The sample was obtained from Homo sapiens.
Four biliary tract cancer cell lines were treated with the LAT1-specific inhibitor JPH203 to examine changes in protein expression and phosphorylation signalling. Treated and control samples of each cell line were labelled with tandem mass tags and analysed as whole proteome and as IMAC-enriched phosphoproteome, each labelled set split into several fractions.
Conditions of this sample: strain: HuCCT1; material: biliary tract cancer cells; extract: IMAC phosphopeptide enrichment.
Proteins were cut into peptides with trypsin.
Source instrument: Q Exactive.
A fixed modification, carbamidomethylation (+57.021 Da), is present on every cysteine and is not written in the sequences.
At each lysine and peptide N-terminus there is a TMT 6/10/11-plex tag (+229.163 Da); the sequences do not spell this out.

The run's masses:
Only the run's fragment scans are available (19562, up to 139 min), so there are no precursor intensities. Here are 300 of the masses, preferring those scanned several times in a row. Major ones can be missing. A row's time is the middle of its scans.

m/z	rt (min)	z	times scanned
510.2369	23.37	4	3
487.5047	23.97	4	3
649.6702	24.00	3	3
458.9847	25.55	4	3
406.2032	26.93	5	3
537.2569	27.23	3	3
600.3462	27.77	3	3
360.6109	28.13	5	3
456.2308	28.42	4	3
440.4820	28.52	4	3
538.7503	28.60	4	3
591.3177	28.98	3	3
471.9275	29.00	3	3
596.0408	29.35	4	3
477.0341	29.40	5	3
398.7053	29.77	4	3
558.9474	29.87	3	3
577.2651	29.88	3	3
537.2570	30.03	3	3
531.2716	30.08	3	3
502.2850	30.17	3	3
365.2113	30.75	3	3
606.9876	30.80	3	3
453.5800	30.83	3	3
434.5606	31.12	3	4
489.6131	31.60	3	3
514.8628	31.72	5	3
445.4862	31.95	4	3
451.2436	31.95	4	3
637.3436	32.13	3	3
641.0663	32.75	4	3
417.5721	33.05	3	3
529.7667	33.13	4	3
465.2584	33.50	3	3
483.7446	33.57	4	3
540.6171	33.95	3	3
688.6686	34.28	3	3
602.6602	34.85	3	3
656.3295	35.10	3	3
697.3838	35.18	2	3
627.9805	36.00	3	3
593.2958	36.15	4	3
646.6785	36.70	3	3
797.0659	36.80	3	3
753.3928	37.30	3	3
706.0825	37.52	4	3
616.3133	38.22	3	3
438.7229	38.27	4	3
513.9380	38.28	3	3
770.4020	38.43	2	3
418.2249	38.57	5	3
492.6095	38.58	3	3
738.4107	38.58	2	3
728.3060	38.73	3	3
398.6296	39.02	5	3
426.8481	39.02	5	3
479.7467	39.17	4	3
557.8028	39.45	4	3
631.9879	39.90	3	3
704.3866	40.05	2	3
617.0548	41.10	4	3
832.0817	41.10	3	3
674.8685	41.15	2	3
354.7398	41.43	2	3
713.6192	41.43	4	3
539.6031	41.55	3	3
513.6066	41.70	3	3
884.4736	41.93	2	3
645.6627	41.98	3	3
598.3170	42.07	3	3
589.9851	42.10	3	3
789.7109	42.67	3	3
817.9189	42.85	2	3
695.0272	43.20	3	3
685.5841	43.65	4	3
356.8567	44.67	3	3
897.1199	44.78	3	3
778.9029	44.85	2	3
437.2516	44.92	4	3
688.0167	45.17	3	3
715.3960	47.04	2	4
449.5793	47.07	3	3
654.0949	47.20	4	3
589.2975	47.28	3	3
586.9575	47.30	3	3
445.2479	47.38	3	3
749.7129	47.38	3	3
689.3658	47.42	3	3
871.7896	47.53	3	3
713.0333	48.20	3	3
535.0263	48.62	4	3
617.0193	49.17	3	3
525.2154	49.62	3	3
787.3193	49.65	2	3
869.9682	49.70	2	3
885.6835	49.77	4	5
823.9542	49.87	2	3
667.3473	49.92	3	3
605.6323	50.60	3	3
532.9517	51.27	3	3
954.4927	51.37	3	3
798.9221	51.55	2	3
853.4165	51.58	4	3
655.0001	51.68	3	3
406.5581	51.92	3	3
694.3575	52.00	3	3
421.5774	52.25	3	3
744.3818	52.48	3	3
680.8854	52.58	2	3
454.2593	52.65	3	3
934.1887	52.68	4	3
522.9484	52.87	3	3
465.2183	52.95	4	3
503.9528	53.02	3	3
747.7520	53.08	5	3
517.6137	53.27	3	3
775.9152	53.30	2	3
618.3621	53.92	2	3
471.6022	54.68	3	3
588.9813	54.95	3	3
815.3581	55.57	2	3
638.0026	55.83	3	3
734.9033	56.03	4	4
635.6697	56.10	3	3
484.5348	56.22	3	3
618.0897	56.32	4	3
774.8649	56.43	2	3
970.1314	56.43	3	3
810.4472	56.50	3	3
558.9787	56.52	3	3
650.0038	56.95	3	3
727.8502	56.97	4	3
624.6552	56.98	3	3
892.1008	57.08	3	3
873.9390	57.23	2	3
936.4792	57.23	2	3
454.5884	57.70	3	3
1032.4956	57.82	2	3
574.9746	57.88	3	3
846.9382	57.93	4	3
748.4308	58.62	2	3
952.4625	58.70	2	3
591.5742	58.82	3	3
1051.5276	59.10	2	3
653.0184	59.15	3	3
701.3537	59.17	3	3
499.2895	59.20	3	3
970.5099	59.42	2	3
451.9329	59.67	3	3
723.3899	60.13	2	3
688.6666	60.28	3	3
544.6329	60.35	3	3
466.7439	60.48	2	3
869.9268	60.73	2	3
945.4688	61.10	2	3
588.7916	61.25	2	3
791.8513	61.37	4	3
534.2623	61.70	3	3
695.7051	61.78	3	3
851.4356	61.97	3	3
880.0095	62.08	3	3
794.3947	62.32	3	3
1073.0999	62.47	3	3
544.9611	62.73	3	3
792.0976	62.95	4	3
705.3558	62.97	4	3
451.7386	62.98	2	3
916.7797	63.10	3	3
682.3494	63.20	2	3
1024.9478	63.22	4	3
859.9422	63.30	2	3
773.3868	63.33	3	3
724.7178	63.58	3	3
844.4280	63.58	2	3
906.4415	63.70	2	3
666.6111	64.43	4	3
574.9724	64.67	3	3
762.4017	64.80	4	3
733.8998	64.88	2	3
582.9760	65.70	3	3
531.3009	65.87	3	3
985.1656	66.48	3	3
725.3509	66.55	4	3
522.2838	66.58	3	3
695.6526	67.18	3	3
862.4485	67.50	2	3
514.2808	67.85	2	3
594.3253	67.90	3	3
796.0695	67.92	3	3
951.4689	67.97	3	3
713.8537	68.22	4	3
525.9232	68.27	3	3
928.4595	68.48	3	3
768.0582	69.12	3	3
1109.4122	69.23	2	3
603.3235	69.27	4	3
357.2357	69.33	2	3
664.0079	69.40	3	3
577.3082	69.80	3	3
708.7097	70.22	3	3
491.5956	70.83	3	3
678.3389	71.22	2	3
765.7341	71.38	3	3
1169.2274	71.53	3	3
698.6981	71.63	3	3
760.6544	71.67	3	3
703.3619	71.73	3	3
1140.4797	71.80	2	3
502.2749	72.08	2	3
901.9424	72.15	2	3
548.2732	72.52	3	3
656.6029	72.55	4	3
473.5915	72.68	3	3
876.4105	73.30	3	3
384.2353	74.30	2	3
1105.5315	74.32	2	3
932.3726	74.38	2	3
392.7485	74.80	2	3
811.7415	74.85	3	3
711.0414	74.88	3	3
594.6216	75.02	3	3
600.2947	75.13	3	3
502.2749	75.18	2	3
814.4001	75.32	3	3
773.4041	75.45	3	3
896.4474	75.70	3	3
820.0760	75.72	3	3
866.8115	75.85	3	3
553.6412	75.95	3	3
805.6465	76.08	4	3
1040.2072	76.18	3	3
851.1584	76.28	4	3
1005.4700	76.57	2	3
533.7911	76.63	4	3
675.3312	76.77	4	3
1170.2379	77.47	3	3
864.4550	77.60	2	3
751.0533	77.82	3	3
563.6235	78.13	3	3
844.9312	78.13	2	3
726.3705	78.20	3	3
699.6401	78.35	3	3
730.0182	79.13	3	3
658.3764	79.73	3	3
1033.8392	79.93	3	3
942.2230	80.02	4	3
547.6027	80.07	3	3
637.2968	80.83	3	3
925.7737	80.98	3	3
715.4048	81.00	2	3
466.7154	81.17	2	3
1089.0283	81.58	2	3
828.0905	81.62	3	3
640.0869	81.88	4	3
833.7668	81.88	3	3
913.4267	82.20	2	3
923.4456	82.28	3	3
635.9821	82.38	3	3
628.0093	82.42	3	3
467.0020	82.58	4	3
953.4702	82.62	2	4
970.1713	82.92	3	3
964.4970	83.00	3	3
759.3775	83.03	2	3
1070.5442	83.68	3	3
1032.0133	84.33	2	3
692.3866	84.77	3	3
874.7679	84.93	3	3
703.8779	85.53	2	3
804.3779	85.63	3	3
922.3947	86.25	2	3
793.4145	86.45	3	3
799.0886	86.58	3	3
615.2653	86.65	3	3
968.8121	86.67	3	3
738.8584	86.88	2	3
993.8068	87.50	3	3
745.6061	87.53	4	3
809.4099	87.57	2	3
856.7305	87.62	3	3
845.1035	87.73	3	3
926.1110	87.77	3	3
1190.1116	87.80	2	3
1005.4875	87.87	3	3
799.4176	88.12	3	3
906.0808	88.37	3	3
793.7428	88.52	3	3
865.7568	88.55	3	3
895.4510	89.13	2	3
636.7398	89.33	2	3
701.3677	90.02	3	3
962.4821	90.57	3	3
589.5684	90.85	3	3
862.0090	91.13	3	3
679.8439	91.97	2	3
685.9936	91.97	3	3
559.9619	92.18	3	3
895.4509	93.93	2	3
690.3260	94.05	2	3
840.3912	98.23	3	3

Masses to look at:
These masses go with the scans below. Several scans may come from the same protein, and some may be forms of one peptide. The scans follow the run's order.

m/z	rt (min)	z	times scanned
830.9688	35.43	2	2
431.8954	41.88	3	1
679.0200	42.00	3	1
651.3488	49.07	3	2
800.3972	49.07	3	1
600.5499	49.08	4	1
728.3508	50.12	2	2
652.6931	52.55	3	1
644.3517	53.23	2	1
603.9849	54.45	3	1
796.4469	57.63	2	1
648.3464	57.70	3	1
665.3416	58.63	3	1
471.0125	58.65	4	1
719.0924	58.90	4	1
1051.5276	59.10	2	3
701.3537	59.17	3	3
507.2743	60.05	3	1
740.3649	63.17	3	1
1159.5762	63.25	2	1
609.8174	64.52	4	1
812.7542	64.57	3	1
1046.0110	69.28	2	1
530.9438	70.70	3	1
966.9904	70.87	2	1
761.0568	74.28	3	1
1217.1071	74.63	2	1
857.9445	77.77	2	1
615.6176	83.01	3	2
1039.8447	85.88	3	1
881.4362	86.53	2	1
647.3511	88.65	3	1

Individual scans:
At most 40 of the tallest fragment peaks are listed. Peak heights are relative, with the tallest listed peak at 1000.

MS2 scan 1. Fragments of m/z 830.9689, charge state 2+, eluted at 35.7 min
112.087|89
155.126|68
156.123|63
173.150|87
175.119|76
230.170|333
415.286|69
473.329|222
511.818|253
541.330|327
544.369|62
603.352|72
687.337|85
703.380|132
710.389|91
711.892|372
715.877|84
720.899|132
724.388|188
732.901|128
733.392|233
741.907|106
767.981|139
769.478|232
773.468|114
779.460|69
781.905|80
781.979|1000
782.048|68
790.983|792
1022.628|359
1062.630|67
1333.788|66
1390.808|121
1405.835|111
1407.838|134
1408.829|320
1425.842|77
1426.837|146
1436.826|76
Peak identities: nothing assigned
Shortlist: no confident match

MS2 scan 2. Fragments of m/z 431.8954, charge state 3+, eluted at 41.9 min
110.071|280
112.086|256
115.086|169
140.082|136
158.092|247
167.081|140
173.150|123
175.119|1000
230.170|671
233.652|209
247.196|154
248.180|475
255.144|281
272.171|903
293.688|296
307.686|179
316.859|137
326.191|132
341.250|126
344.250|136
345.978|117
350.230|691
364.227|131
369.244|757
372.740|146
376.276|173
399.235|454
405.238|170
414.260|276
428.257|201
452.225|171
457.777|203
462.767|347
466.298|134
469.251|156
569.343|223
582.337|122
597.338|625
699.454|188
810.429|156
Peak identities: 175.119 -> y1, 272.171 -> y2, 307.686 -> b3 2+, 364.227 -> b4 2+, 428.257 -> b5 2+, 158.092 -> y1-NH3, 255.144 -> y2-NH3, 469.251 -> y4-H3PO4, 582.337 -> y5-H3PO4, 810.429 -> y7-H3PO4, 466.298 -> b2-NH3, 233.652 -> b2-NH3 2+, 597.338 -> b3-NH3, 462.767 -> b6-H3PO4 2+, 399.235 -> p-H3PO4 3+, 112.086 -> imm. R-NH3, 230.170 -> whole tag
Shortlist: {"RPMLQS[Phospho]PR": 0.99}
Source protein: Kelch-like protein 5 (KLHL5, Q96PQ7)

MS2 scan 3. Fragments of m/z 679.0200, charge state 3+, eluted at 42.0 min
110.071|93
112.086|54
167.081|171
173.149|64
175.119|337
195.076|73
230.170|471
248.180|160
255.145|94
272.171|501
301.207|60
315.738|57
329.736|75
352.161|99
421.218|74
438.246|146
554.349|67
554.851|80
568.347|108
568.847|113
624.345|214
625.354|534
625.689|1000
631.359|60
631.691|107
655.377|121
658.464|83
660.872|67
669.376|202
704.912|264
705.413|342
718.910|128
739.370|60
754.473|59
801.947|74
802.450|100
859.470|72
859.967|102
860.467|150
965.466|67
Peak identities: 175.119 -> y1, 272.171 -> y2, 301.207 -> b1, 658.464 -> b2, 329.736 -> b2 2+, 255.145 -> y2-NH3, 438.246 -> y4-H3PO4, 624.345 -> y6-H3PO4, 739.370 -> y7-H3PO4, 112.086 -> imm. R-NH3, 230.170 -> whole tag
Shortlist: {"AKPAM[Oxidation]PQDSVPS[Phospho]PR": 0.98}
Source protein: ATP-citrate synthase (ACLY, P53396)

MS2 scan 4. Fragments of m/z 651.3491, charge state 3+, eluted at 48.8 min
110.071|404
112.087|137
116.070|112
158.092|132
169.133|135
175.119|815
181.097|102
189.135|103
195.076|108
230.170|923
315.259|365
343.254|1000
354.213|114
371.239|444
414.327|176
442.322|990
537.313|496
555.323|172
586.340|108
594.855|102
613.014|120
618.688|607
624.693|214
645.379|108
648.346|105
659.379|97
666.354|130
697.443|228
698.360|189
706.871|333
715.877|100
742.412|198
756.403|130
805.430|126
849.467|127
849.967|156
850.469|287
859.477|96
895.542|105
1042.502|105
Peak identities: 175.119 -> y1, 371.239 -> y3, 343.254 -> b1, 442.322 -> b2, 697.443 -> b5, 895.542 -> b7, 594.855 -> b9 2+, 659.379 -> b10 2+, 158.092 -> y1-NH3, 354.213 -> y3-NH3, 537.313 -> y5-H3PO4, 666.354 -> y6-H3PO4, 706.871 -> y13-H3PO4 2+, 756.403 -> y14-H3PO4 2+, 586.340 -> b9-NH3 2+, 742.412 -> b12-H3PO4 2+, 315.259 -> a1, 414.327 -> a2, 618.688 -> p-H3PO4 3+, 110.071 -> imm. H, 112.087 -> imm. R-NH3, 230.170 -> whole tag
Shortlist: {"LVPTGPTHREPS[Phospho]PVR": 0.99}
Source protein: Palmitoyltransferase ZDHHC5 (ZDHHC5, Q9C0B5)

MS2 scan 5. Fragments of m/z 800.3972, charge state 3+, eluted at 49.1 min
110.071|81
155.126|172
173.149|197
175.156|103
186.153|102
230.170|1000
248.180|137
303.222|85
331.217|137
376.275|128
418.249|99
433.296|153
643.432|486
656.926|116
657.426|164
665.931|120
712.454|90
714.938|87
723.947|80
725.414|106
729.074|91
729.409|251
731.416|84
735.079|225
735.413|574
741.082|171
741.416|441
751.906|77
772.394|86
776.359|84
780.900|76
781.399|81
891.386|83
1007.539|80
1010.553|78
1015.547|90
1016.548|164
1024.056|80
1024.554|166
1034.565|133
Peak identities: 376.275 -> y1, 433.296 -> y2, 643.432 -> y4, 331.217 -> b1, 418.249 -> b2, 712.454 -> y5-H3PO4, 656.926 -> y8-H3PO4 2+, 776.359 -> b6-H3PO4, 891.386 -> b7-H3PO4, 303.222 -> a1, 230.170 -> whole tag, 657.426 -> y8-H3PO4 2+ isotope
Shortlist: {"TSS[Phospho]SSDDSKRS[Phospho]PLGK": 0.35, "TSSSS[Phospho]DDSKRS[Phospho]PLGK": 0.30, "TSSS[Phospho]SDDSKRS[Phospho]PLGK": 0.20, "something unlisted": 0.15}
Source protein: Palmitoyltransferase ZDHHC5 (ZDHHC5, Q9C0B5)

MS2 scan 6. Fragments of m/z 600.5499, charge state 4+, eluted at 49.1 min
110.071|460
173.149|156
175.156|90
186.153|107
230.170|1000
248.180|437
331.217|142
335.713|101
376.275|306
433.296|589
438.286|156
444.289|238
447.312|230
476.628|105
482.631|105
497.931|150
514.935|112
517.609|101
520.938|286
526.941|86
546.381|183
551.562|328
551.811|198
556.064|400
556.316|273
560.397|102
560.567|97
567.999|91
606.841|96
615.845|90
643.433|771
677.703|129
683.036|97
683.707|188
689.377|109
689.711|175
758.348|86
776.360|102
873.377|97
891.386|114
Peak identities: 376.275 -> y1, 433.296 -> y2, 546.381 -> y3, 643.433 -> y4, 331.217 -> b1, 776.360 -> b6-H3PO4, 891.386 -> b7-H3PO4, 230.170 -> whole tag
Shortlist: {"TS[Phospho]SSSDDSKRS[Phospho]PLGK": 0.30, "TSS[Phospho]SSDDSKRS[Phospho]PLGK": 0.20, "TSSS[Phospho]SDDSKRS[Phospho]PLGK": 0.20, "TSSSS[Phospho]DDSKRS[Phospho]PLGK": 0.15, "something unlisted": 0.15}
Source protein: Palmitoyltransferase ZDHHC5 (ZDHHC5, Q9C0B5)

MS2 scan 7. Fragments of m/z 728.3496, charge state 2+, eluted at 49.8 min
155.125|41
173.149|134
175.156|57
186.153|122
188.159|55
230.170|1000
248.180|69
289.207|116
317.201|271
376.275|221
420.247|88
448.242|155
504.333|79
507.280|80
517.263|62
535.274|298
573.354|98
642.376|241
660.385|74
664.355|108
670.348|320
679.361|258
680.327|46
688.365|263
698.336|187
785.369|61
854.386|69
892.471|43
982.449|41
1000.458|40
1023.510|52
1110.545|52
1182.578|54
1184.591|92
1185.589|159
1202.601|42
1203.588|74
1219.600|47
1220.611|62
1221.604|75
Peak identities: 376.275 -> y1, 504.333 -> y2, 317.201 -> b1, 448.242 -> b2, 535.274 -> b3, 698.336 -> b4, 785.369 -> b5, 573.354 -> y3-H3PO4, 660.385 -> y4-H3PO4, 517.263 -> b3-H2O, 680.327 -> b4-H2O, 854.386 -> b6-H3PO4, 982.449 -> b7-H3PO4, 289.207 -> a1, 420.247 -> a2, 507.280 -> a3, 679.361 -> p-H3PO4 2+, 230.170 -> whole tag
Shortlist: {"SMSYSS[Phospho]QK": 0.99}
Source protein: Palmitoyltransferase ZDHHC5 (ZDHHC5, Q9C0B5)

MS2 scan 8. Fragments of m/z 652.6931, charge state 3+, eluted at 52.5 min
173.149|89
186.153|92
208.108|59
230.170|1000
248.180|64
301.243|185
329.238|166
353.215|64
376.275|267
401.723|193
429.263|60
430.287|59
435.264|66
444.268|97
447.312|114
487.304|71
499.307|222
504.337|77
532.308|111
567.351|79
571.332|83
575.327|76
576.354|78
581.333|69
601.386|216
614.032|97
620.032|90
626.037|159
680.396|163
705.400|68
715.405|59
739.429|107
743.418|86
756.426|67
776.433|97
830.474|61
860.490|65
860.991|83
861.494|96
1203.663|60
Peak identities: 376.275 -> y1, 447.312 -> y2, 576.354 -> y3, 705.400 -> y4, 776.433 -> y5, 567.351 -> y6 2+, 680.396 -> y8 2+, 329.238 -> b1, 430.287 -> b2, 499.307 -> b3-H3PO4, 301.243 -> a1, 620.032 -> p-H3PO4 3+, 230.170 -> whole tag
Shortlist: {"VTS[Phospho]PEKAEEAK": 0.99}
Source protein: cAMP-regulated phosphoprotein 19 (ARPP19, P56211)

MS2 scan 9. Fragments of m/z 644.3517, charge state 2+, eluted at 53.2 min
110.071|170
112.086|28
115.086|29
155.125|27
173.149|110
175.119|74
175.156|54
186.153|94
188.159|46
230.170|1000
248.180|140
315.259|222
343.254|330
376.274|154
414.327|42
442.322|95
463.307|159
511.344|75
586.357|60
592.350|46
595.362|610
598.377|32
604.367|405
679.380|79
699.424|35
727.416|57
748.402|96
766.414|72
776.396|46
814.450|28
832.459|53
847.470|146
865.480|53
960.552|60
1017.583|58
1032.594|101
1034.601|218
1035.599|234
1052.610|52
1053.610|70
Peak identities: 376.274 -> y1, 463.307 -> y2, 592.350 -> y3, 679.380 -> y4, 343.254 -> b1, 442.322 -> b2, 748.402 -> y5-H3PO4, 847.470 -> y6-H3PO4, 511.344 -> b3-H3PO4, 598.377 -> b4-H3PO4, 727.416 -> b5-H3PO4, 814.450 -> b6-H3PO4, 315.259 -> a1, 414.327 -> a2, 595.362 -> p-H3PO4 2+, 230.170 -> whole tag
Shortlist: {"LVS[Phospho]SESK": 0.95}
Source protein: Wolframin (WFS1, O76024)

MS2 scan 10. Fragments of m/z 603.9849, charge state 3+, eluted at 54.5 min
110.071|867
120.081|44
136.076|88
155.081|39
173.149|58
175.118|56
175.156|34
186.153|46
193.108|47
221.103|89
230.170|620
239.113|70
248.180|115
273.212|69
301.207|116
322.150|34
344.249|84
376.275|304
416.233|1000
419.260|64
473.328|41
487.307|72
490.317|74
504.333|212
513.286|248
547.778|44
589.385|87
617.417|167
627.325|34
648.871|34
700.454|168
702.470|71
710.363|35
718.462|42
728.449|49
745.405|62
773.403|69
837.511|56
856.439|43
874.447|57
Peak identities: 376.275 -> y1, 504.333 -> y2, 617.417 -> y3, 301.207 -> b1, 416.233 -> b2, 513.286 -> b3, 773.403 -> b5, 874.447 -> b6, 487.307 -> y2-NH3, 700.454 -> y4-H3PO4, 837.511 -> y5-H3PO4, 419.260 -> y5-H3PO4 2+, 856.439 -> b6-H2O, 547.778 -> b8-H3PO4 2+, 273.212 -> a1, 745.405 -> a5, 221.103 -> int TH-H2O, 239.113 -> int TH, 110.071 -> imm. H, 136.076 -> imm. Y, 230.170 -> whole tag
Shortlist: {"ADPPYTHT[Phospho]IQK at M+1": 0.98}
Source protein: Epidermal growth factor receptor kinase substrate 8 (EPS8, Q12929)

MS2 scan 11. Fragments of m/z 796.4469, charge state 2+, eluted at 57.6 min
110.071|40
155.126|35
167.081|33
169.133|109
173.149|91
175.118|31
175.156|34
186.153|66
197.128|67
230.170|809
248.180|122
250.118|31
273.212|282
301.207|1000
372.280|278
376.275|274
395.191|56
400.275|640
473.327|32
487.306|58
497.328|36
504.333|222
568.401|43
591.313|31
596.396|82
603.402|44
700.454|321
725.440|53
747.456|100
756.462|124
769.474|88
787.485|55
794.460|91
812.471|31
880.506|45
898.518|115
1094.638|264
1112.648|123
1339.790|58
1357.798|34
Peak identities: 376.275 -> y1, 504.333 -> y2, 603.402 -> y3, 700.454 -> y4, 301.207 -> b1, 400.275 -> b2, 497.328 -> b3, 596.396 -> b4, 725.440 -> b5, 487.306 -> y2-NH3, 769.474 -> y5-H3PO4, 898.518 -> y6-H3PO4, 1094.638 -> y8-H3PO4, 794.460 -> b6-H3PO4, 273.212 -> a1, 372.280 -> a2, 568.401 -> a4, 747.456 -> p-H3PO4 2+, 169.133 -> int VP-CO, 197.128 -> int VP, 230.170 -> whole tag
Shortlist: {"AVPVES[Phospho]PVQK": 0.99}
Source protein: Adenosine 3'-phospho 5'-phosphosulfate transporter 1 (SLC35B2, Q8TB61)

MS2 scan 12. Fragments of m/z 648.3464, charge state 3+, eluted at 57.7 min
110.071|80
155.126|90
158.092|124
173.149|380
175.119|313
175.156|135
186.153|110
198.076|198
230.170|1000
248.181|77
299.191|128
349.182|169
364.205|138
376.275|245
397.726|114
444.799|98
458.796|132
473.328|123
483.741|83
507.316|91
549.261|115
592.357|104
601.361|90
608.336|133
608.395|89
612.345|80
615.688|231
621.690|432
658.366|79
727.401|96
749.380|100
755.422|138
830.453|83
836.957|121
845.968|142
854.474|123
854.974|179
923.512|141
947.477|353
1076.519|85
Peak identities: 175.119 -> y1, 349.182 -> y3, 549.261 -> y5, 749.380 -> y7, 947.477 -> y9, 1076.519 -> y10, 158.092 -> y1-NH3, 592.357 -> b7-H3PO4 2+, 615.688 -> p-H3PO4 3+, 230.170 -> whole tag
Shortlist: {"S[Phospho]LKEPTSIAESSR": 0.98}
Source protein: Palmitoyltransferase ZDHHC5 (ZDHHC5, Q9C0B5)

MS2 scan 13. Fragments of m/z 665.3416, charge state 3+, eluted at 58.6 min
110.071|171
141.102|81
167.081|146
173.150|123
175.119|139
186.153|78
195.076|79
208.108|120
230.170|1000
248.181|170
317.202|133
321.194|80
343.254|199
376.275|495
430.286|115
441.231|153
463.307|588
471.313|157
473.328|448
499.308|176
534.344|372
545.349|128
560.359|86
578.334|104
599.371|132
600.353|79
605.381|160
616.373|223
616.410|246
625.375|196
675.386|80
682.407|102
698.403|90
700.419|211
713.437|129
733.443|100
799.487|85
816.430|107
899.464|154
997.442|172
Peak identities: 376.275 -> y1, 463.307 -> y2, 534.344 -> y3, 605.381 -> y4, 343.254 -> b1, 430.286 -> b2, 600.353 -> b4-H3PO4, 816.430 -> b6-H3PO4, 997.442 -> b7-H2O, 230.170 -> whole tag
Shortlist: {"LSTS[Phospho]SETVSSTAASK": 0.35, "LST[Phospho]SSETVSSTAASK": 0.35, "LSTSS[Phospho]ETVSSTAASK": 0.20}
Source protein: Neuronal tyrosine-phosphorylated phosphoinositide-3-kinase adapter 2 (NYAP2, Q9P242)

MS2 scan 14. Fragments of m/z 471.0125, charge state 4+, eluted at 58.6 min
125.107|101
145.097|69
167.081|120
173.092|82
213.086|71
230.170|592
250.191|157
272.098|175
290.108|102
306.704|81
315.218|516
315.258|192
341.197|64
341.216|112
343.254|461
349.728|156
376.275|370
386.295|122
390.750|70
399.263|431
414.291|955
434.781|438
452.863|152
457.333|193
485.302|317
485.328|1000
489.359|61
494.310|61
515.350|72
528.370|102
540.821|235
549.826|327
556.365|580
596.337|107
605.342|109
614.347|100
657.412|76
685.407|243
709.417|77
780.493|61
Peak identities: 376.275 -> y1, 315.218 -> y3 2+, 343.254 -> b1, 414.291 -> b2, 485.328 -> b3, 556.365 -> b4, 685.407 -> b5, 515.350 -> y2-NH3, 306.704 -> y3-NH3 2+, 349.728 -> y4-H3PO4 2+, 399.263 -> y5-H3PO4 2+, 434.781 -> y6-H3PO4 2+, 485.302 -> y7-H3PO4 2+, 549.826 -> y8-H3PO4 2+, 614.347 -> y9-H3PO4 2+, 315.258 -> a1, 386.295 -> a2, 457.333 -> a3, 528.370 -> a4, 657.412 -> a5, 145.097 -> int TA-CO, 173.092 -> int TA, 230.170 -> whole tag
Shortlist: {"LAAAEETAVS[Phospho]PRK": 0.99}
Source protein: Protein PAXX (PAXX, Q9BUH6)

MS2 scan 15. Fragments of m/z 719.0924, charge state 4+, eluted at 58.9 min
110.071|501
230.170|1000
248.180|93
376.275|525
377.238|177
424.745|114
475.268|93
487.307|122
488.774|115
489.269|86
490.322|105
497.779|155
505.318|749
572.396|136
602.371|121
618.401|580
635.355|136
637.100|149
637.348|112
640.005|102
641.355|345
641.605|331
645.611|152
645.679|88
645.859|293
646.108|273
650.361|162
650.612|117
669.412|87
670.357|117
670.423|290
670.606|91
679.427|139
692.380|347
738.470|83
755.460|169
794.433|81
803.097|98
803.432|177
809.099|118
Peak identities: nothing assigned
Shortlist: no confident match

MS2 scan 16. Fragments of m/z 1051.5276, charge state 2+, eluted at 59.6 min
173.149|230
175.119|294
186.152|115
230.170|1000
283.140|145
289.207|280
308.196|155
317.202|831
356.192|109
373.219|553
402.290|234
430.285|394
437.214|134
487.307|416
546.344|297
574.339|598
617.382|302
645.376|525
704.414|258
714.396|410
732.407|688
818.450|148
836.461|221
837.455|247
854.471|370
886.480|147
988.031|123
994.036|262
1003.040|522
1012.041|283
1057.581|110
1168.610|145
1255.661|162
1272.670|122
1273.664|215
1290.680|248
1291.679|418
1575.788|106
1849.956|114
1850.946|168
Peak identities: 175.119 -> y1, 373.219 -> y3, 317.202 -> b1, 430.285 -> b2, 487.307 -> b3, 574.339 -> b4, 645.376 -> b5, 732.407 -> b6, 886.480 -> b8, 1168.610 -> b11, 356.192 -> y3-NH3, 836.461 -> y8-H3PO4, 1272.670 -> y13-H3PO4, 714.396 -> b6-H2O, 289.207 -> a1, 402.290 -> a2, 546.344 -> a4, 617.382 -> a5, 704.414 -> a6, 283.140 -> int PGQ, 308.196 -> int PPL, 437.214 -> int PGPGQ, 230.170 -> whole tag
Shortlist: {"SLGSASPGPGQPPLSS[Phospho]PTR": 0.85, "SLGSASPGPGQPPLS[Phospho]SPTR": 0.10}
Source protein: Palmitoyltransferase ZDHHC5 (ZDHHC5, Q9C0B5)

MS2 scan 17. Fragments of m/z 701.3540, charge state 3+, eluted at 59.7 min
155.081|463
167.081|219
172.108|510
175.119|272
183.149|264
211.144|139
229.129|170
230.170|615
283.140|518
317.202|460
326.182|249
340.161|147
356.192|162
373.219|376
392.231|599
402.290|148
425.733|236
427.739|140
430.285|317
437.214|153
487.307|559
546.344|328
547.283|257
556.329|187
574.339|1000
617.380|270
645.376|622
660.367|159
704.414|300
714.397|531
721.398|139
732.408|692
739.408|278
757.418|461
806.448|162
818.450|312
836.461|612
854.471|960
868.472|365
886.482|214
The same neutral mass as scan 16, at another charge and at about the same time. A modification may sit on another residue here, which would move the fragments between the two sites. Shared peaks include that scan's b1, b2, b3, b4, b5, y1 and y3.
Peak identities: 175.119 -> y1, 373.219 -> y3, 547.283 -> y5, 660.367 -> y6, 757.418 -> y7, 854.471 -> y8, 427.739 -> y8 2+, 317.202 -> b1, 430.285 -> b2, 487.307 -> b3, 574.339 -> b4, 645.376 -> b5, 356.192 -> y3-NH3, 739.408 -> y7-H2O, 836.461 -> y8-H2O, 556.329 -> b4-H2O, 714.397 -> b6-H3PO4, 868.472 -> b8-H3PO4, 402.290 -> a2, 546.344 -> a4, 617.380 -> a5, 155.081 -> int PG, 183.149 -> int PL-CO, 211.144 -> int PL, 283.140 -> int PGQ, 340.161 -> int GPGQ, 437.214 -> int PGPGQ, 230.170 -> whole tag
Shortlist: {"SLGSAS[Phospho]PGPGQPPLSSPTR": 0.95}
Source protein: Palmitoyltransferase ZDHHC5 (ZDHHC5, Q9C0B5)

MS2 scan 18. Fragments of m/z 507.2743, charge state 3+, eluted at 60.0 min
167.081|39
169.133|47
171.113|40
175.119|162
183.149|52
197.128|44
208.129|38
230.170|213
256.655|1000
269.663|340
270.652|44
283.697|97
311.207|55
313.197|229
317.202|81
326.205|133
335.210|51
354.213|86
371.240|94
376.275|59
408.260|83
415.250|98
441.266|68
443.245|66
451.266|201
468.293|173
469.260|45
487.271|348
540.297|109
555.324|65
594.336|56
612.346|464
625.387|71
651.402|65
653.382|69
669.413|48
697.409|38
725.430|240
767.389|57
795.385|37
Peak identities: 175.119 -> y1, 371.240 -> y3, 468.293 -> y4, 555.324 -> y5, 612.346 -> y6, 725.430 -> y7, 317.202 -> b1, 795.385 -> b5, 354.213 -> y3-NH3, 451.266 -> y4-NH3, 594.336 -> y6-H2O, 487.271 -> b3-H3PO4, 697.409 -> b5-H3PO4, 767.389 -> a5, 230.170 -> whole tag
Shortlist: {"STS[Phospho]PIIGSPPVR": 0.80, "ST[Phospho]SPIIGSPPVR": 0.15}
Source protein: Protein PAT1 homolog 1 (PATL1, Q86TB9)

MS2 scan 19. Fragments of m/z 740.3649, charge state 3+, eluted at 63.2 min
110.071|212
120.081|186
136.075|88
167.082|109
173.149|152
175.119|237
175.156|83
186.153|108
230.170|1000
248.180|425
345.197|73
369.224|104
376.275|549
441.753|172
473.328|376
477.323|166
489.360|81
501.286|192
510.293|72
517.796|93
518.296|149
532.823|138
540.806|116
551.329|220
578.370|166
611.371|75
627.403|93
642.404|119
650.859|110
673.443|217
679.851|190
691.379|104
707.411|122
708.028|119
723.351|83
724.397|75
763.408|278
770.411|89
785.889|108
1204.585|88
Peak identities: 175.119 -> y1, 369.224 -> y3, 540.806 -> b5 2+, 679.851 -> b7 2+, 785.889 -> b9 2+, 551.329 -> y5-H3PO4, 763.408 -> y7-H3PO4, 136.075 -> imm. Y, 230.170 -> whole tag
Shortlist: {"NSKYEYDPDIS[Phospho]PPR": 0.90}
Source protein: BUD13 homolog (BUD13, Q9BRD0)

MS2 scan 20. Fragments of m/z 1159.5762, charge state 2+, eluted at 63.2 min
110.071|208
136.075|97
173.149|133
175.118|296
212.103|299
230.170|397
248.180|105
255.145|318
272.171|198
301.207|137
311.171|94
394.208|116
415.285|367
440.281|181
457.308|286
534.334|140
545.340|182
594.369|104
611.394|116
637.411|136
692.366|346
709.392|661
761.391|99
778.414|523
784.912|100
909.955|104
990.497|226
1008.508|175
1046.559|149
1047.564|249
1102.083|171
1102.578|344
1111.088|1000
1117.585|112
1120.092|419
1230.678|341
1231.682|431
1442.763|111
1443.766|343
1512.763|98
Peak identities: 175.118 -> y1, 272.171 -> y2, 1046.559 -> y9, 1230.678 -> y11, 1442.763 -> y13, 301.207 -> b1, 457.308 -> b2, 594.369 -> b3, 709.392 -> b4, 255.145 -> y2-NH3, 440.281 -> b2-NH3, 692.366 -> b4-NH3, 778.414 -> b5-H3PO4, 990.497 -> b7-H3PO4, 212.103 -> int PN, 311.171 -> int PNV, 110.071 -> imm. H, 136.075 -> imm. Y, 230.170 -> whole tag, 1231.682 -> y11 isotope
Shortlist: {"ARHDS[Phospho]PDLAPNVTYSLPR": 0.99}
Source protein: BUD13 homolog (BUD13, Q9BRD0)

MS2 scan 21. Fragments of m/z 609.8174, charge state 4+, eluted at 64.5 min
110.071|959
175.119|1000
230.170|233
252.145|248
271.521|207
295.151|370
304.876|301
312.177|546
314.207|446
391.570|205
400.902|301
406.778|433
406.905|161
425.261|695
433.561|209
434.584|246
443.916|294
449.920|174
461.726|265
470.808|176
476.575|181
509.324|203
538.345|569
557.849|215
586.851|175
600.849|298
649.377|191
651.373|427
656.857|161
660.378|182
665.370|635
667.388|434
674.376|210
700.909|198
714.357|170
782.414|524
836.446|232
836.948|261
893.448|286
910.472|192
Peak identities: 175.119 -> y1, 312.177 -> y2, 425.261 -> y3, 538.345 -> y4, 667.388 -> y5, 782.414 -> y6, 910.472 -> y7, 433.561 -> b6 3+, 714.357 -> b7 2+, 476.575 -> b7 3+, 295.151 -> y2-NH3, 649.377 -> y5-H2O, 893.448 -> y7-NH3, 406.778 -> b3-H3PO4 2+, 470.808 -> b4-H3PO4 2+, 600.849 -> b6-H3PO4 2+, 665.370 -> b7-H3PO4 2+, 836.446 -> b10-H3PO4 2+, 110.071 -> imm. H, 230.170 -> whole tag, 836.948 -> b10-H3PO4 2+ isotope
Shortlist: {"RKS[Phospho]QMEEVQDELIHR": 0.99}
Source protein: Epidermal growth factor receptor kinase substrate 8 (EPS8, Q12929)

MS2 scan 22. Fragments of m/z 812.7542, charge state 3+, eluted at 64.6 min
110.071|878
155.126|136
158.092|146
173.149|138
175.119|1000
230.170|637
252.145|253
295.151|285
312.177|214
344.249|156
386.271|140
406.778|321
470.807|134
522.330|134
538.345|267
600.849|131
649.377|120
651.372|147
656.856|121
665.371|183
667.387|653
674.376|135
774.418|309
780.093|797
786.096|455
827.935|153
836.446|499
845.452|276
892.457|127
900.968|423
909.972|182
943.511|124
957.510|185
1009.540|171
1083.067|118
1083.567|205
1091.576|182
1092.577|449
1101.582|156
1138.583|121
Same neutral mass as scan 21, in a different charge state and at about the same time. Shared peaks include scan 21's y1, y2, y4 and y5.
Peak identities: 175.119 -> y1, 312.177 -> y2, 538.345 -> y4, 667.387 -> y5, 1009.540 -> y8, 1138.583 -> y9, 386.271 -> b1, 158.092 -> y1-NH3, 295.151 -> y2-NH3, 649.377 -> y5-H2O, 892.457 -> y7-H2O, 406.778 -> b3-H3PO4 2+, 470.807 -> b4-H3PO4 2+, 600.849 -> b6-H3PO4 2+, 665.371 -> b7-H3PO4 2+, 836.446 -> b10-H3PO4 2+, 900.968 -> b11-H3PO4 2+, 957.510 -> b12-H3PO4 2+, 780.093 -> p-H3PO4 3+, 110.071 -> imm. H, 230.170 -> whole tag
Shortlist: {"RKS[Phospho]QMEEVQDELIHR": 0.99}
Source protein: Epidermal growth factor receptor kinase substrate 8 (EPS8, Q12929)

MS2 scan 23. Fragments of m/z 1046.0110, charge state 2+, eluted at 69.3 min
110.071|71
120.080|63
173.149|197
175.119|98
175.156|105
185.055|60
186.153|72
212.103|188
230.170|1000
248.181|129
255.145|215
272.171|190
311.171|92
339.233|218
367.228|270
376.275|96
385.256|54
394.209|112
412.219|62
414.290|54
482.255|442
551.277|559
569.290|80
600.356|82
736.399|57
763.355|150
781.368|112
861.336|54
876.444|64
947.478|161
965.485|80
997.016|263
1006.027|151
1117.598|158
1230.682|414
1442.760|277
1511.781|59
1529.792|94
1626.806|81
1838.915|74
Compared with scan 20, this peptide measures about 227.13 Da lighter. Recurring here: that scan's y1, y2, y11 and y13. Moved by the same mass: that scan's b3 to 367.228 (b1 here), b4 to 482.255 (b2 here).
Peak identities: 175.119 -> y1, 272.171 -> y2, 385.256 -> y3, 736.399 -> y6, 1117.598 -> y10, 1230.682 -> y11, 1442.760 -> y13, 367.228 -> b1, 482.255 -> b2, 861.336 -> b5, 255.145 -> y2-NH3, 1511.781 -> y14-H3PO4, 1626.806 -> y15-H3PO4, 551.277 -> b3-H3PO4, 763.355 -> b5-H3PO4, 876.444 -> b6-H3PO4, 947.478 -> b7-H3PO4, 339.233 -> a1, 997.016 -> p-H3PO4 2+, 212.103 -> int PN, 311.171 -> int PNV, 412.219 -> int PNVT, 110.071 -> imm. H, 230.170 -> whole tag
Shortlist: {"HDS[Phospho]PDLAPNVTYSLPR": 0.99}
Source protein: BUD13 homolog (BUD13, Q9BRD0)

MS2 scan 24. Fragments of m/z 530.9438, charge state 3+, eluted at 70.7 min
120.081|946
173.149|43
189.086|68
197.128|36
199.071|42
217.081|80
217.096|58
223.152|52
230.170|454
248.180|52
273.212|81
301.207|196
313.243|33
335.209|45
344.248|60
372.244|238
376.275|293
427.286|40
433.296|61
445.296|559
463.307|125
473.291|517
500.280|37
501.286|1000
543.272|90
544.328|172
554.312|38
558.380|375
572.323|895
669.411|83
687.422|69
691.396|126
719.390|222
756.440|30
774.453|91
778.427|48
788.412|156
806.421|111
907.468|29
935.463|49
Peak identities: 376.275 -> y1, 543.272 -> y2, 301.207 -> b1, 372.244 -> b2, 501.286 -> b3, 572.323 -> b4, 719.390 -> b5, 806.421 -> b6, 935.463 -> b7, 445.296 -> y2-H3PO4, 223.152 -> y2-H3PO4 2+, 558.380 -> y3-H3PO4, 687.422 -> y4-H3PO4, 774.453 -> y5-H3PO4, 554.312 -> b4-H2O, 788.412 -> b6-H2O, 273.212 -> a1, 344.248 -> a2, 473.291 -> a3, 544.328 -> a4, 691.396 -> a5, 778.427 -> a6, 907.468 -> a7, 189.086 -> int SE-CO, 199.071 -> int SE-H2O, 217.081 -> int SE, 120.081 -> imm. F, 230.170 -> whole tag
Shortlist: {"AAEAFSELS[Phospho]K": 0.99}
Source protein: Epidermal growth factor receptor kinase substrate 8 (EPS8, Q12929)

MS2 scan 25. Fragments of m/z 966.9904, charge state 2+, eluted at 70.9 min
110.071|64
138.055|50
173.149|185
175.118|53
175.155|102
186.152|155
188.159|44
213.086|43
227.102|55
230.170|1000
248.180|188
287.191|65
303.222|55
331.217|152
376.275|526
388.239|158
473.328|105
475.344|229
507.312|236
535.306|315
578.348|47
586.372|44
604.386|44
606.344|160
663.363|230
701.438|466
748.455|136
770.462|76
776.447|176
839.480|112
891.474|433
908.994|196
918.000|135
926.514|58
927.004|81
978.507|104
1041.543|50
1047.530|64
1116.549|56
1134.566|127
Peak identities: 376.275 -> y1, 475.344 -> y2, 604.386 -> y3, 701.438 -> y4, 331.217 -> b1, 388.239 -> b2, 535.306 -> b3, 606.344 -> b4, 663.363 -> b5, 776.447 -> b6, 891.474 -> b7, 978.507 -> b8, 586.372 -> y3-H2O, 770.462 -> y5-H3PO4, 1047.530 -> b9-H2O, 1134.566 -> b10-H3PO4, 303.222 -> a1, 507.312 -> a3, 578.348 -> a4, 748.455 -> a6, 918.000 -> p-H3PO4 2+, 227.102 -> int PE, 230.170 -> whole tag
Shortlist: {"TGFAGIDSSS[Phospho]PEVK": 0.85, "TGFAGIDSS[Phospho]SPEVK": 0.10}
Source protein: Poly(rC)-binding protein 1 (PCBP1, Q15365)

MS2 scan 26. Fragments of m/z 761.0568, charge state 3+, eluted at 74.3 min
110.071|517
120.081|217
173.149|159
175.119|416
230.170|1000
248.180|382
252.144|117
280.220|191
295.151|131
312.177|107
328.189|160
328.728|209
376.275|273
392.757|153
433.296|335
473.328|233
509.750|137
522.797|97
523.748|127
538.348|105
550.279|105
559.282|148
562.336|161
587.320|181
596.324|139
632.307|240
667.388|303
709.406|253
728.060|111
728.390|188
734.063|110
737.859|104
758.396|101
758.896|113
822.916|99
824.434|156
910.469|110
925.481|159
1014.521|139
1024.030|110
Peak identities: 175.119 -> y1, 312.177 -> y2, 538.348 -> y4, 667.388 -> y5, 910.469 -> y7, 295.151 -> y2-NH3, 328.728 -> b2-H3PO4 2+, 392.757 -> b3-H3PO4 2+, 522.797 -> b5-H3PO4 2+, 587.320 -> b6-H3PO4 2+, 758.396 -> b9-H3PO4 2+, 822.916 -> b10-H3PO4 2+, 728.060 -> p-H3PO4 3+, 110.071 -> imm. H, 230.170 -> whole tag, 728.390 -> p-H3PO4 3+ isotope, 758.896 -> b9-H3PO4 2+ isotope
Shortlist: {"KS[Phospho]QMEEVQDELIHR at M+1": 0.99}
Source protein: Epidermal growth factor receptor kinase substrate 8 (EPS8, Q12929)

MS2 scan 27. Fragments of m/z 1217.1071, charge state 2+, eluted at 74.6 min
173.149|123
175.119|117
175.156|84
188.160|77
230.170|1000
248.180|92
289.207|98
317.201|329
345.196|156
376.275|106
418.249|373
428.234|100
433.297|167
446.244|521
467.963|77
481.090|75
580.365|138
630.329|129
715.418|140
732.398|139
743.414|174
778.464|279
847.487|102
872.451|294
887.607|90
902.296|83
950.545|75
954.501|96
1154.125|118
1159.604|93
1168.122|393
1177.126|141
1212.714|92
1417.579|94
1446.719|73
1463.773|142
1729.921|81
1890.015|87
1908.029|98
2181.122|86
Peak identities: 376.275 -> y1, 433.297 -> y2, 580.365 -> y3, 778.464 -> y5, 317.201 -> b1, 446.244 -> b2, 630.329 -> b4, 743.414 -> b5, 872.451 -> b6, 847.487 -> y6-H3PO4, 1463.773 -> y11-H3PO4, 732.398 -> y11-H3PO4 2+, 428.234 -> b2-H2O, 289.207 -> a1, 418.249 -> a2, 715.418 -> a5, 1168.122 -> p-H3PO4 2+, 230.170 -> whole tag
Shortlist: {"SEPSLEPESFRS[Phospho]PTFGK": 0.95, "SEPSLEPES[Phospho]FRSPTFGK": 0.05}
Source protein: Palmitoyltransferase ZDHHC5 (ZDHHC5, Q9C0B5)

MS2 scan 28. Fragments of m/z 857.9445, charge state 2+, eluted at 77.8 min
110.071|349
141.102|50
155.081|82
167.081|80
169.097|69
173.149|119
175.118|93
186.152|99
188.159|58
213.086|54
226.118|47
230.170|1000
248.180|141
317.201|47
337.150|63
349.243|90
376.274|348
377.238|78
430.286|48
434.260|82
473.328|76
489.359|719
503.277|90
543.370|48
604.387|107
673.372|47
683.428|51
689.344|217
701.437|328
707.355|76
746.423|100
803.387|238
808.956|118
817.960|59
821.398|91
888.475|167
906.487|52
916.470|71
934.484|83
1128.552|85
Peak identities: 376.274 -> y1, 489.359 -> y2, 317.201 -> b1, 430.286 -> b2, 803.387 -> b5, 916.470 -> b6, 701.437 -> y4-H3PO4, 1128.552 -> b8-H3PO4, 808.956 -> p-H3PO4 2+, 230.170 -> whole tag
Shortlist: {"SLEEDLET[Phospho]LK": 0.90}
Source protein: Nestin (NES, P48681)

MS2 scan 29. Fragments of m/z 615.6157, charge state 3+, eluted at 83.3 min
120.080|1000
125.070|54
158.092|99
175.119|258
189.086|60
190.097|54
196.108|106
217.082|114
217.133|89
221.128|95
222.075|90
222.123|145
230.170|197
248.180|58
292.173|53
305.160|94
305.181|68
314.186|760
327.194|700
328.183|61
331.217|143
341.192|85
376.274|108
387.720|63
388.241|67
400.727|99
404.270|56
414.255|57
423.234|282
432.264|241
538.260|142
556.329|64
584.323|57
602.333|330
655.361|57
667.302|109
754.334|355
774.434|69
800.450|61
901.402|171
Peak identities: 175.119 -> y1, 423.234 -> y3, 538.260 -> y4, 667.302 -> y5, 754.334 -> y6, 901.402 -> y7, 331.217 -> b1, 432.264 -> b2, 158.092 -> y1-NH3, 305.160 -> y2-NH3, 414.255 -> b2-H2O, 602.333 -> b4-H3PO4, 404.270 -> a2, 189.086 -> int SE-CO, 217.082 -> int SE, 120.080 -> imm. F, 230.170 -> whole tag
Shortlist: {"TTTS[Phospho]PFFSEDTFR": 0.80, "TTT[Phospho]SPFFSEDTFR": 0.15}
Source protein: Zinc finger protein 827 (ZNF827, Q17R98)

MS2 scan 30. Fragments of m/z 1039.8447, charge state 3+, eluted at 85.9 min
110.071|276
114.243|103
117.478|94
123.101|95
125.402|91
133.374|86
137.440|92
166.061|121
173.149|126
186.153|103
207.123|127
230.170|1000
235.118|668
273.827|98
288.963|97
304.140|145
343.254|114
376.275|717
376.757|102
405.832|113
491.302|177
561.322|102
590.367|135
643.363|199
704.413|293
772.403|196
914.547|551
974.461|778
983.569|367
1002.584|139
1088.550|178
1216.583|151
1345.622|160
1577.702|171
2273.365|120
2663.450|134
Peak identities: 376.275 -> y1, 491.302 -> y2, 590.367 -> y3, 704.413 -> y4, 914.547 -> y6, 343.254 -> b1, 643.363 -> b4, 772.403 -> b5, 974.461 -> b7, 1216.583 -> b9, 1345.622 -> b10, 983.569 -> y7-H3PO4, 207.123 -> int PH-CO, 235.118 -> int PH, 110.071 -> imm. H, 230.170 -> whole tag
Shortlist: {"IGNEESDLEEACILPHS[Phospho]PINVDK": 0.99}
Source protein: Putative HERC2-like protein 3 (HERC2P3, Q9BVR0) (or a close relative)

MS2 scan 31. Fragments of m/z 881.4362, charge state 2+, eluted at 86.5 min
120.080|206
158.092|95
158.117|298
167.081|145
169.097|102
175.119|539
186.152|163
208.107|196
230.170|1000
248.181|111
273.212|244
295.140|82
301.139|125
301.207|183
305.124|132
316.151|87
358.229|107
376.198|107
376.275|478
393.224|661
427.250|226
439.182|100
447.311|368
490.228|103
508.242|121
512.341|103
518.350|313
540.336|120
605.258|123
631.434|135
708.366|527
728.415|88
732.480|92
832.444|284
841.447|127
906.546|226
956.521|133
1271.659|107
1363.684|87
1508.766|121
Peak identities: 175.119 -> y1, 393.224 -> y3, 708.366 -> y6, 301.207 -> b1, 358.229 -> b2, 158.092 -> y1-NH3, 376.198 -> y3-NH3, 1363.684 -> y13-H3PO4, 427.250 -> b3-H3PO4, 540.336 -> b4-H3PO4, 728.415 -> b6-H3PO4, 956.521 -> b8-H3PO4, 1271.659 -> b11-H3PO4, 273.212 -> a1, 832.444 -> p-H3PO4 2+, 316.151 -> int LDS, 120.080 -> imm. F, 230.170 -> whole tag
Shortlist: {"AGS[Phospho]ISTLDSLDFAR": 0.90, "AGSIS[Phospho]TLDSLDFAR": 0.05}
Source protein: RAB11-binding protein RELCH (RELCH, Q9P260)

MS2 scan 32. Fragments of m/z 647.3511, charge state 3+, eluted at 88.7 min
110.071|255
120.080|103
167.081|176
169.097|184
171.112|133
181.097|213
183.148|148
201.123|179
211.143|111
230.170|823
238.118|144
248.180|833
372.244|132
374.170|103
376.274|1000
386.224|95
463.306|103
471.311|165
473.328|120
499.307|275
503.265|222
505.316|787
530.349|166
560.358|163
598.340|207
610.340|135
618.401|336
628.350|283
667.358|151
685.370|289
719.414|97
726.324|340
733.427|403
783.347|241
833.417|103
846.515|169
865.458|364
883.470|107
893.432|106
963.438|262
Peak identities: 376.274 -> y1, 505.316 -> y2, 618.401 -> y3, 733.427 -> y4, 846.515 -> y5, 726.324 -> b4, 783.347 -> b5, 386.224 -> b2-H3PO4, 499.307 -> b3-H3PO4, 628.350 -> b4-H3PO4, 685.370 -> b5-H3PO4, 883.470 -> b7-H3PO4, 963.438 -> b7-H2O, 230.170 -> whole tag
Shortlist: {"SS[Phospho]LEGPTILDIEK": 0.75, "S[Phospho]SLEGPTILDIEK": 0.25}
Source protein: Cytoplasmic FMR1-interacting protein 1 (CYFIP1, Q7L576)

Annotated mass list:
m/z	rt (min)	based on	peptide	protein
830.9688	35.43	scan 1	not assigned	-
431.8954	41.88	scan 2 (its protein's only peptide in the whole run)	RPMLQS[Phospho]PR	KLHL5 (rests on one peptide)
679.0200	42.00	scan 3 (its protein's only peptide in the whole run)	AKPAM[Oxidation]PQDSVPS[Phospho]PR	ACLY (rests on one peptide)
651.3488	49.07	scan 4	LVPTGPTHREPS[Phospho]PVR	ZDHHC5
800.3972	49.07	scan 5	TSS[Phospho]SSDDSKRS[Phospho]PLGK (site uncertain)	ZDHHC5
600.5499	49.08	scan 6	TS[Phospho]SSSDDSKRS[Phospho]PLGK (site uncertain)	ZDHHC5
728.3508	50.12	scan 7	SMSYSS[Phospho]QK	ZDHHC5
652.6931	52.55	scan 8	VTS[Phospho]PEKAEEAK	ARPP19
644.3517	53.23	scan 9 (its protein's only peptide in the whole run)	LVS[Phospho]SESK	WFS1 (rests on one peptide)
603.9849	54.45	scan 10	ADPPYTHT[Phospho]IQK at M+1	EPS8
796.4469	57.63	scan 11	AVPVES[Phospho]PVQK	SLC35B2
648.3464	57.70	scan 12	S[Phospho]LKEPTSIAESSR	ZDHHC5
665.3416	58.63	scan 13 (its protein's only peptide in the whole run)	LSTS[Phospho]SETVSSTAASK (site uncertain)	NYAP2 (rests on one peptide)
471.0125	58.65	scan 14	LAAAEETAVS[Phospho]PRK	PAXX
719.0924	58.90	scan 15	not assigned	-
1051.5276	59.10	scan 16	SLGSASPGPGQPPLSS[Phospho]PTR (site uncertain)	ZDHHC5
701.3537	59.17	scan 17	SLGSAS[Phospho]PGPGQPPLSSPTR	ZDHHC5
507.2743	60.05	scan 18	STS[Phospho]PIIGSPPVR (site uncertain)	PATL1
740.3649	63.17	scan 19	NSKYEYDPDIS[Phospho]PPR	BUD13
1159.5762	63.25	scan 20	ARHDS[Phospho]PDLAPNVTYSLPR	BUD13
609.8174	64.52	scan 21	RKS[Phospho]QMEEVQDELIHR	EPS8
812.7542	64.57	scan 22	RKS[Phospho]QMEEVQDELIHR	EPS8
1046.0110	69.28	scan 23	HDS[Phospho]PDLAPNVTYSLPR	BUD13
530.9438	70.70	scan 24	AAEAFSELS[Phospho]K	EPS8
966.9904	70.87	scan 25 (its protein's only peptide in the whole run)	TGFAGIDSSS[Phospho]PEVK (site uncertain)	PCBP1 (rests on one peptide)
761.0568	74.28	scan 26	KS[Phospho]QMEEVQDELIHR at M+1	EPS8
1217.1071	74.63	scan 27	SEPSLEPESFRS[Phospho]PTFGK (site uncertain)	ZDHHC5
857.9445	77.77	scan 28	SLEEDLET[Phospho]LK	NES
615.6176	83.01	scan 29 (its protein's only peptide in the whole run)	TTTS[Phospho]PFFSEDTFR (site uncertain)	ZNF827 (rests on one peptide)
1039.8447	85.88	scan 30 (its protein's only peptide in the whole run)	IGNEESDLEEACILPHS[Phospho]PINVDK	HERC2P3 (or a close relative) (rests on one peptide)
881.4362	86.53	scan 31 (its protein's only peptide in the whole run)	AGS[Phospho]ISTLDSLDFAR (site uncertain)	RELCH (rests on one peptide)
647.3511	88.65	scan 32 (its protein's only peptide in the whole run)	SS[Phospho]LEGPTILDIEK (site uncertain)	CYFIP1 (rests on one peptide)

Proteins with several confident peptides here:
- Scans 4, 5, 6, 7, 12, 16, 17 and 27: 6 peptides of Palmitoyltransferase ZDHHC5 (ZDHHC5, Q9C0B5). These scans cover residues 380-392, 398-414, 518-532, 583-597, 634-641 and 679-697 of its 715 residues.
- Scans 10, 21, 22, 24 and 26: 4 peptides of Epidermal growth factor receptor kinase substrate 8 (EPS8, Q12929). These scans cover residues 290-299, 598-608 and 683-697 of its 822 residues.
- Scans 19, 20 and 23: 3 peptides of BUD13 homolog (BUD13, Q9BRD0). These scans cover residues 267-284 and 315-328 of its 619 residues.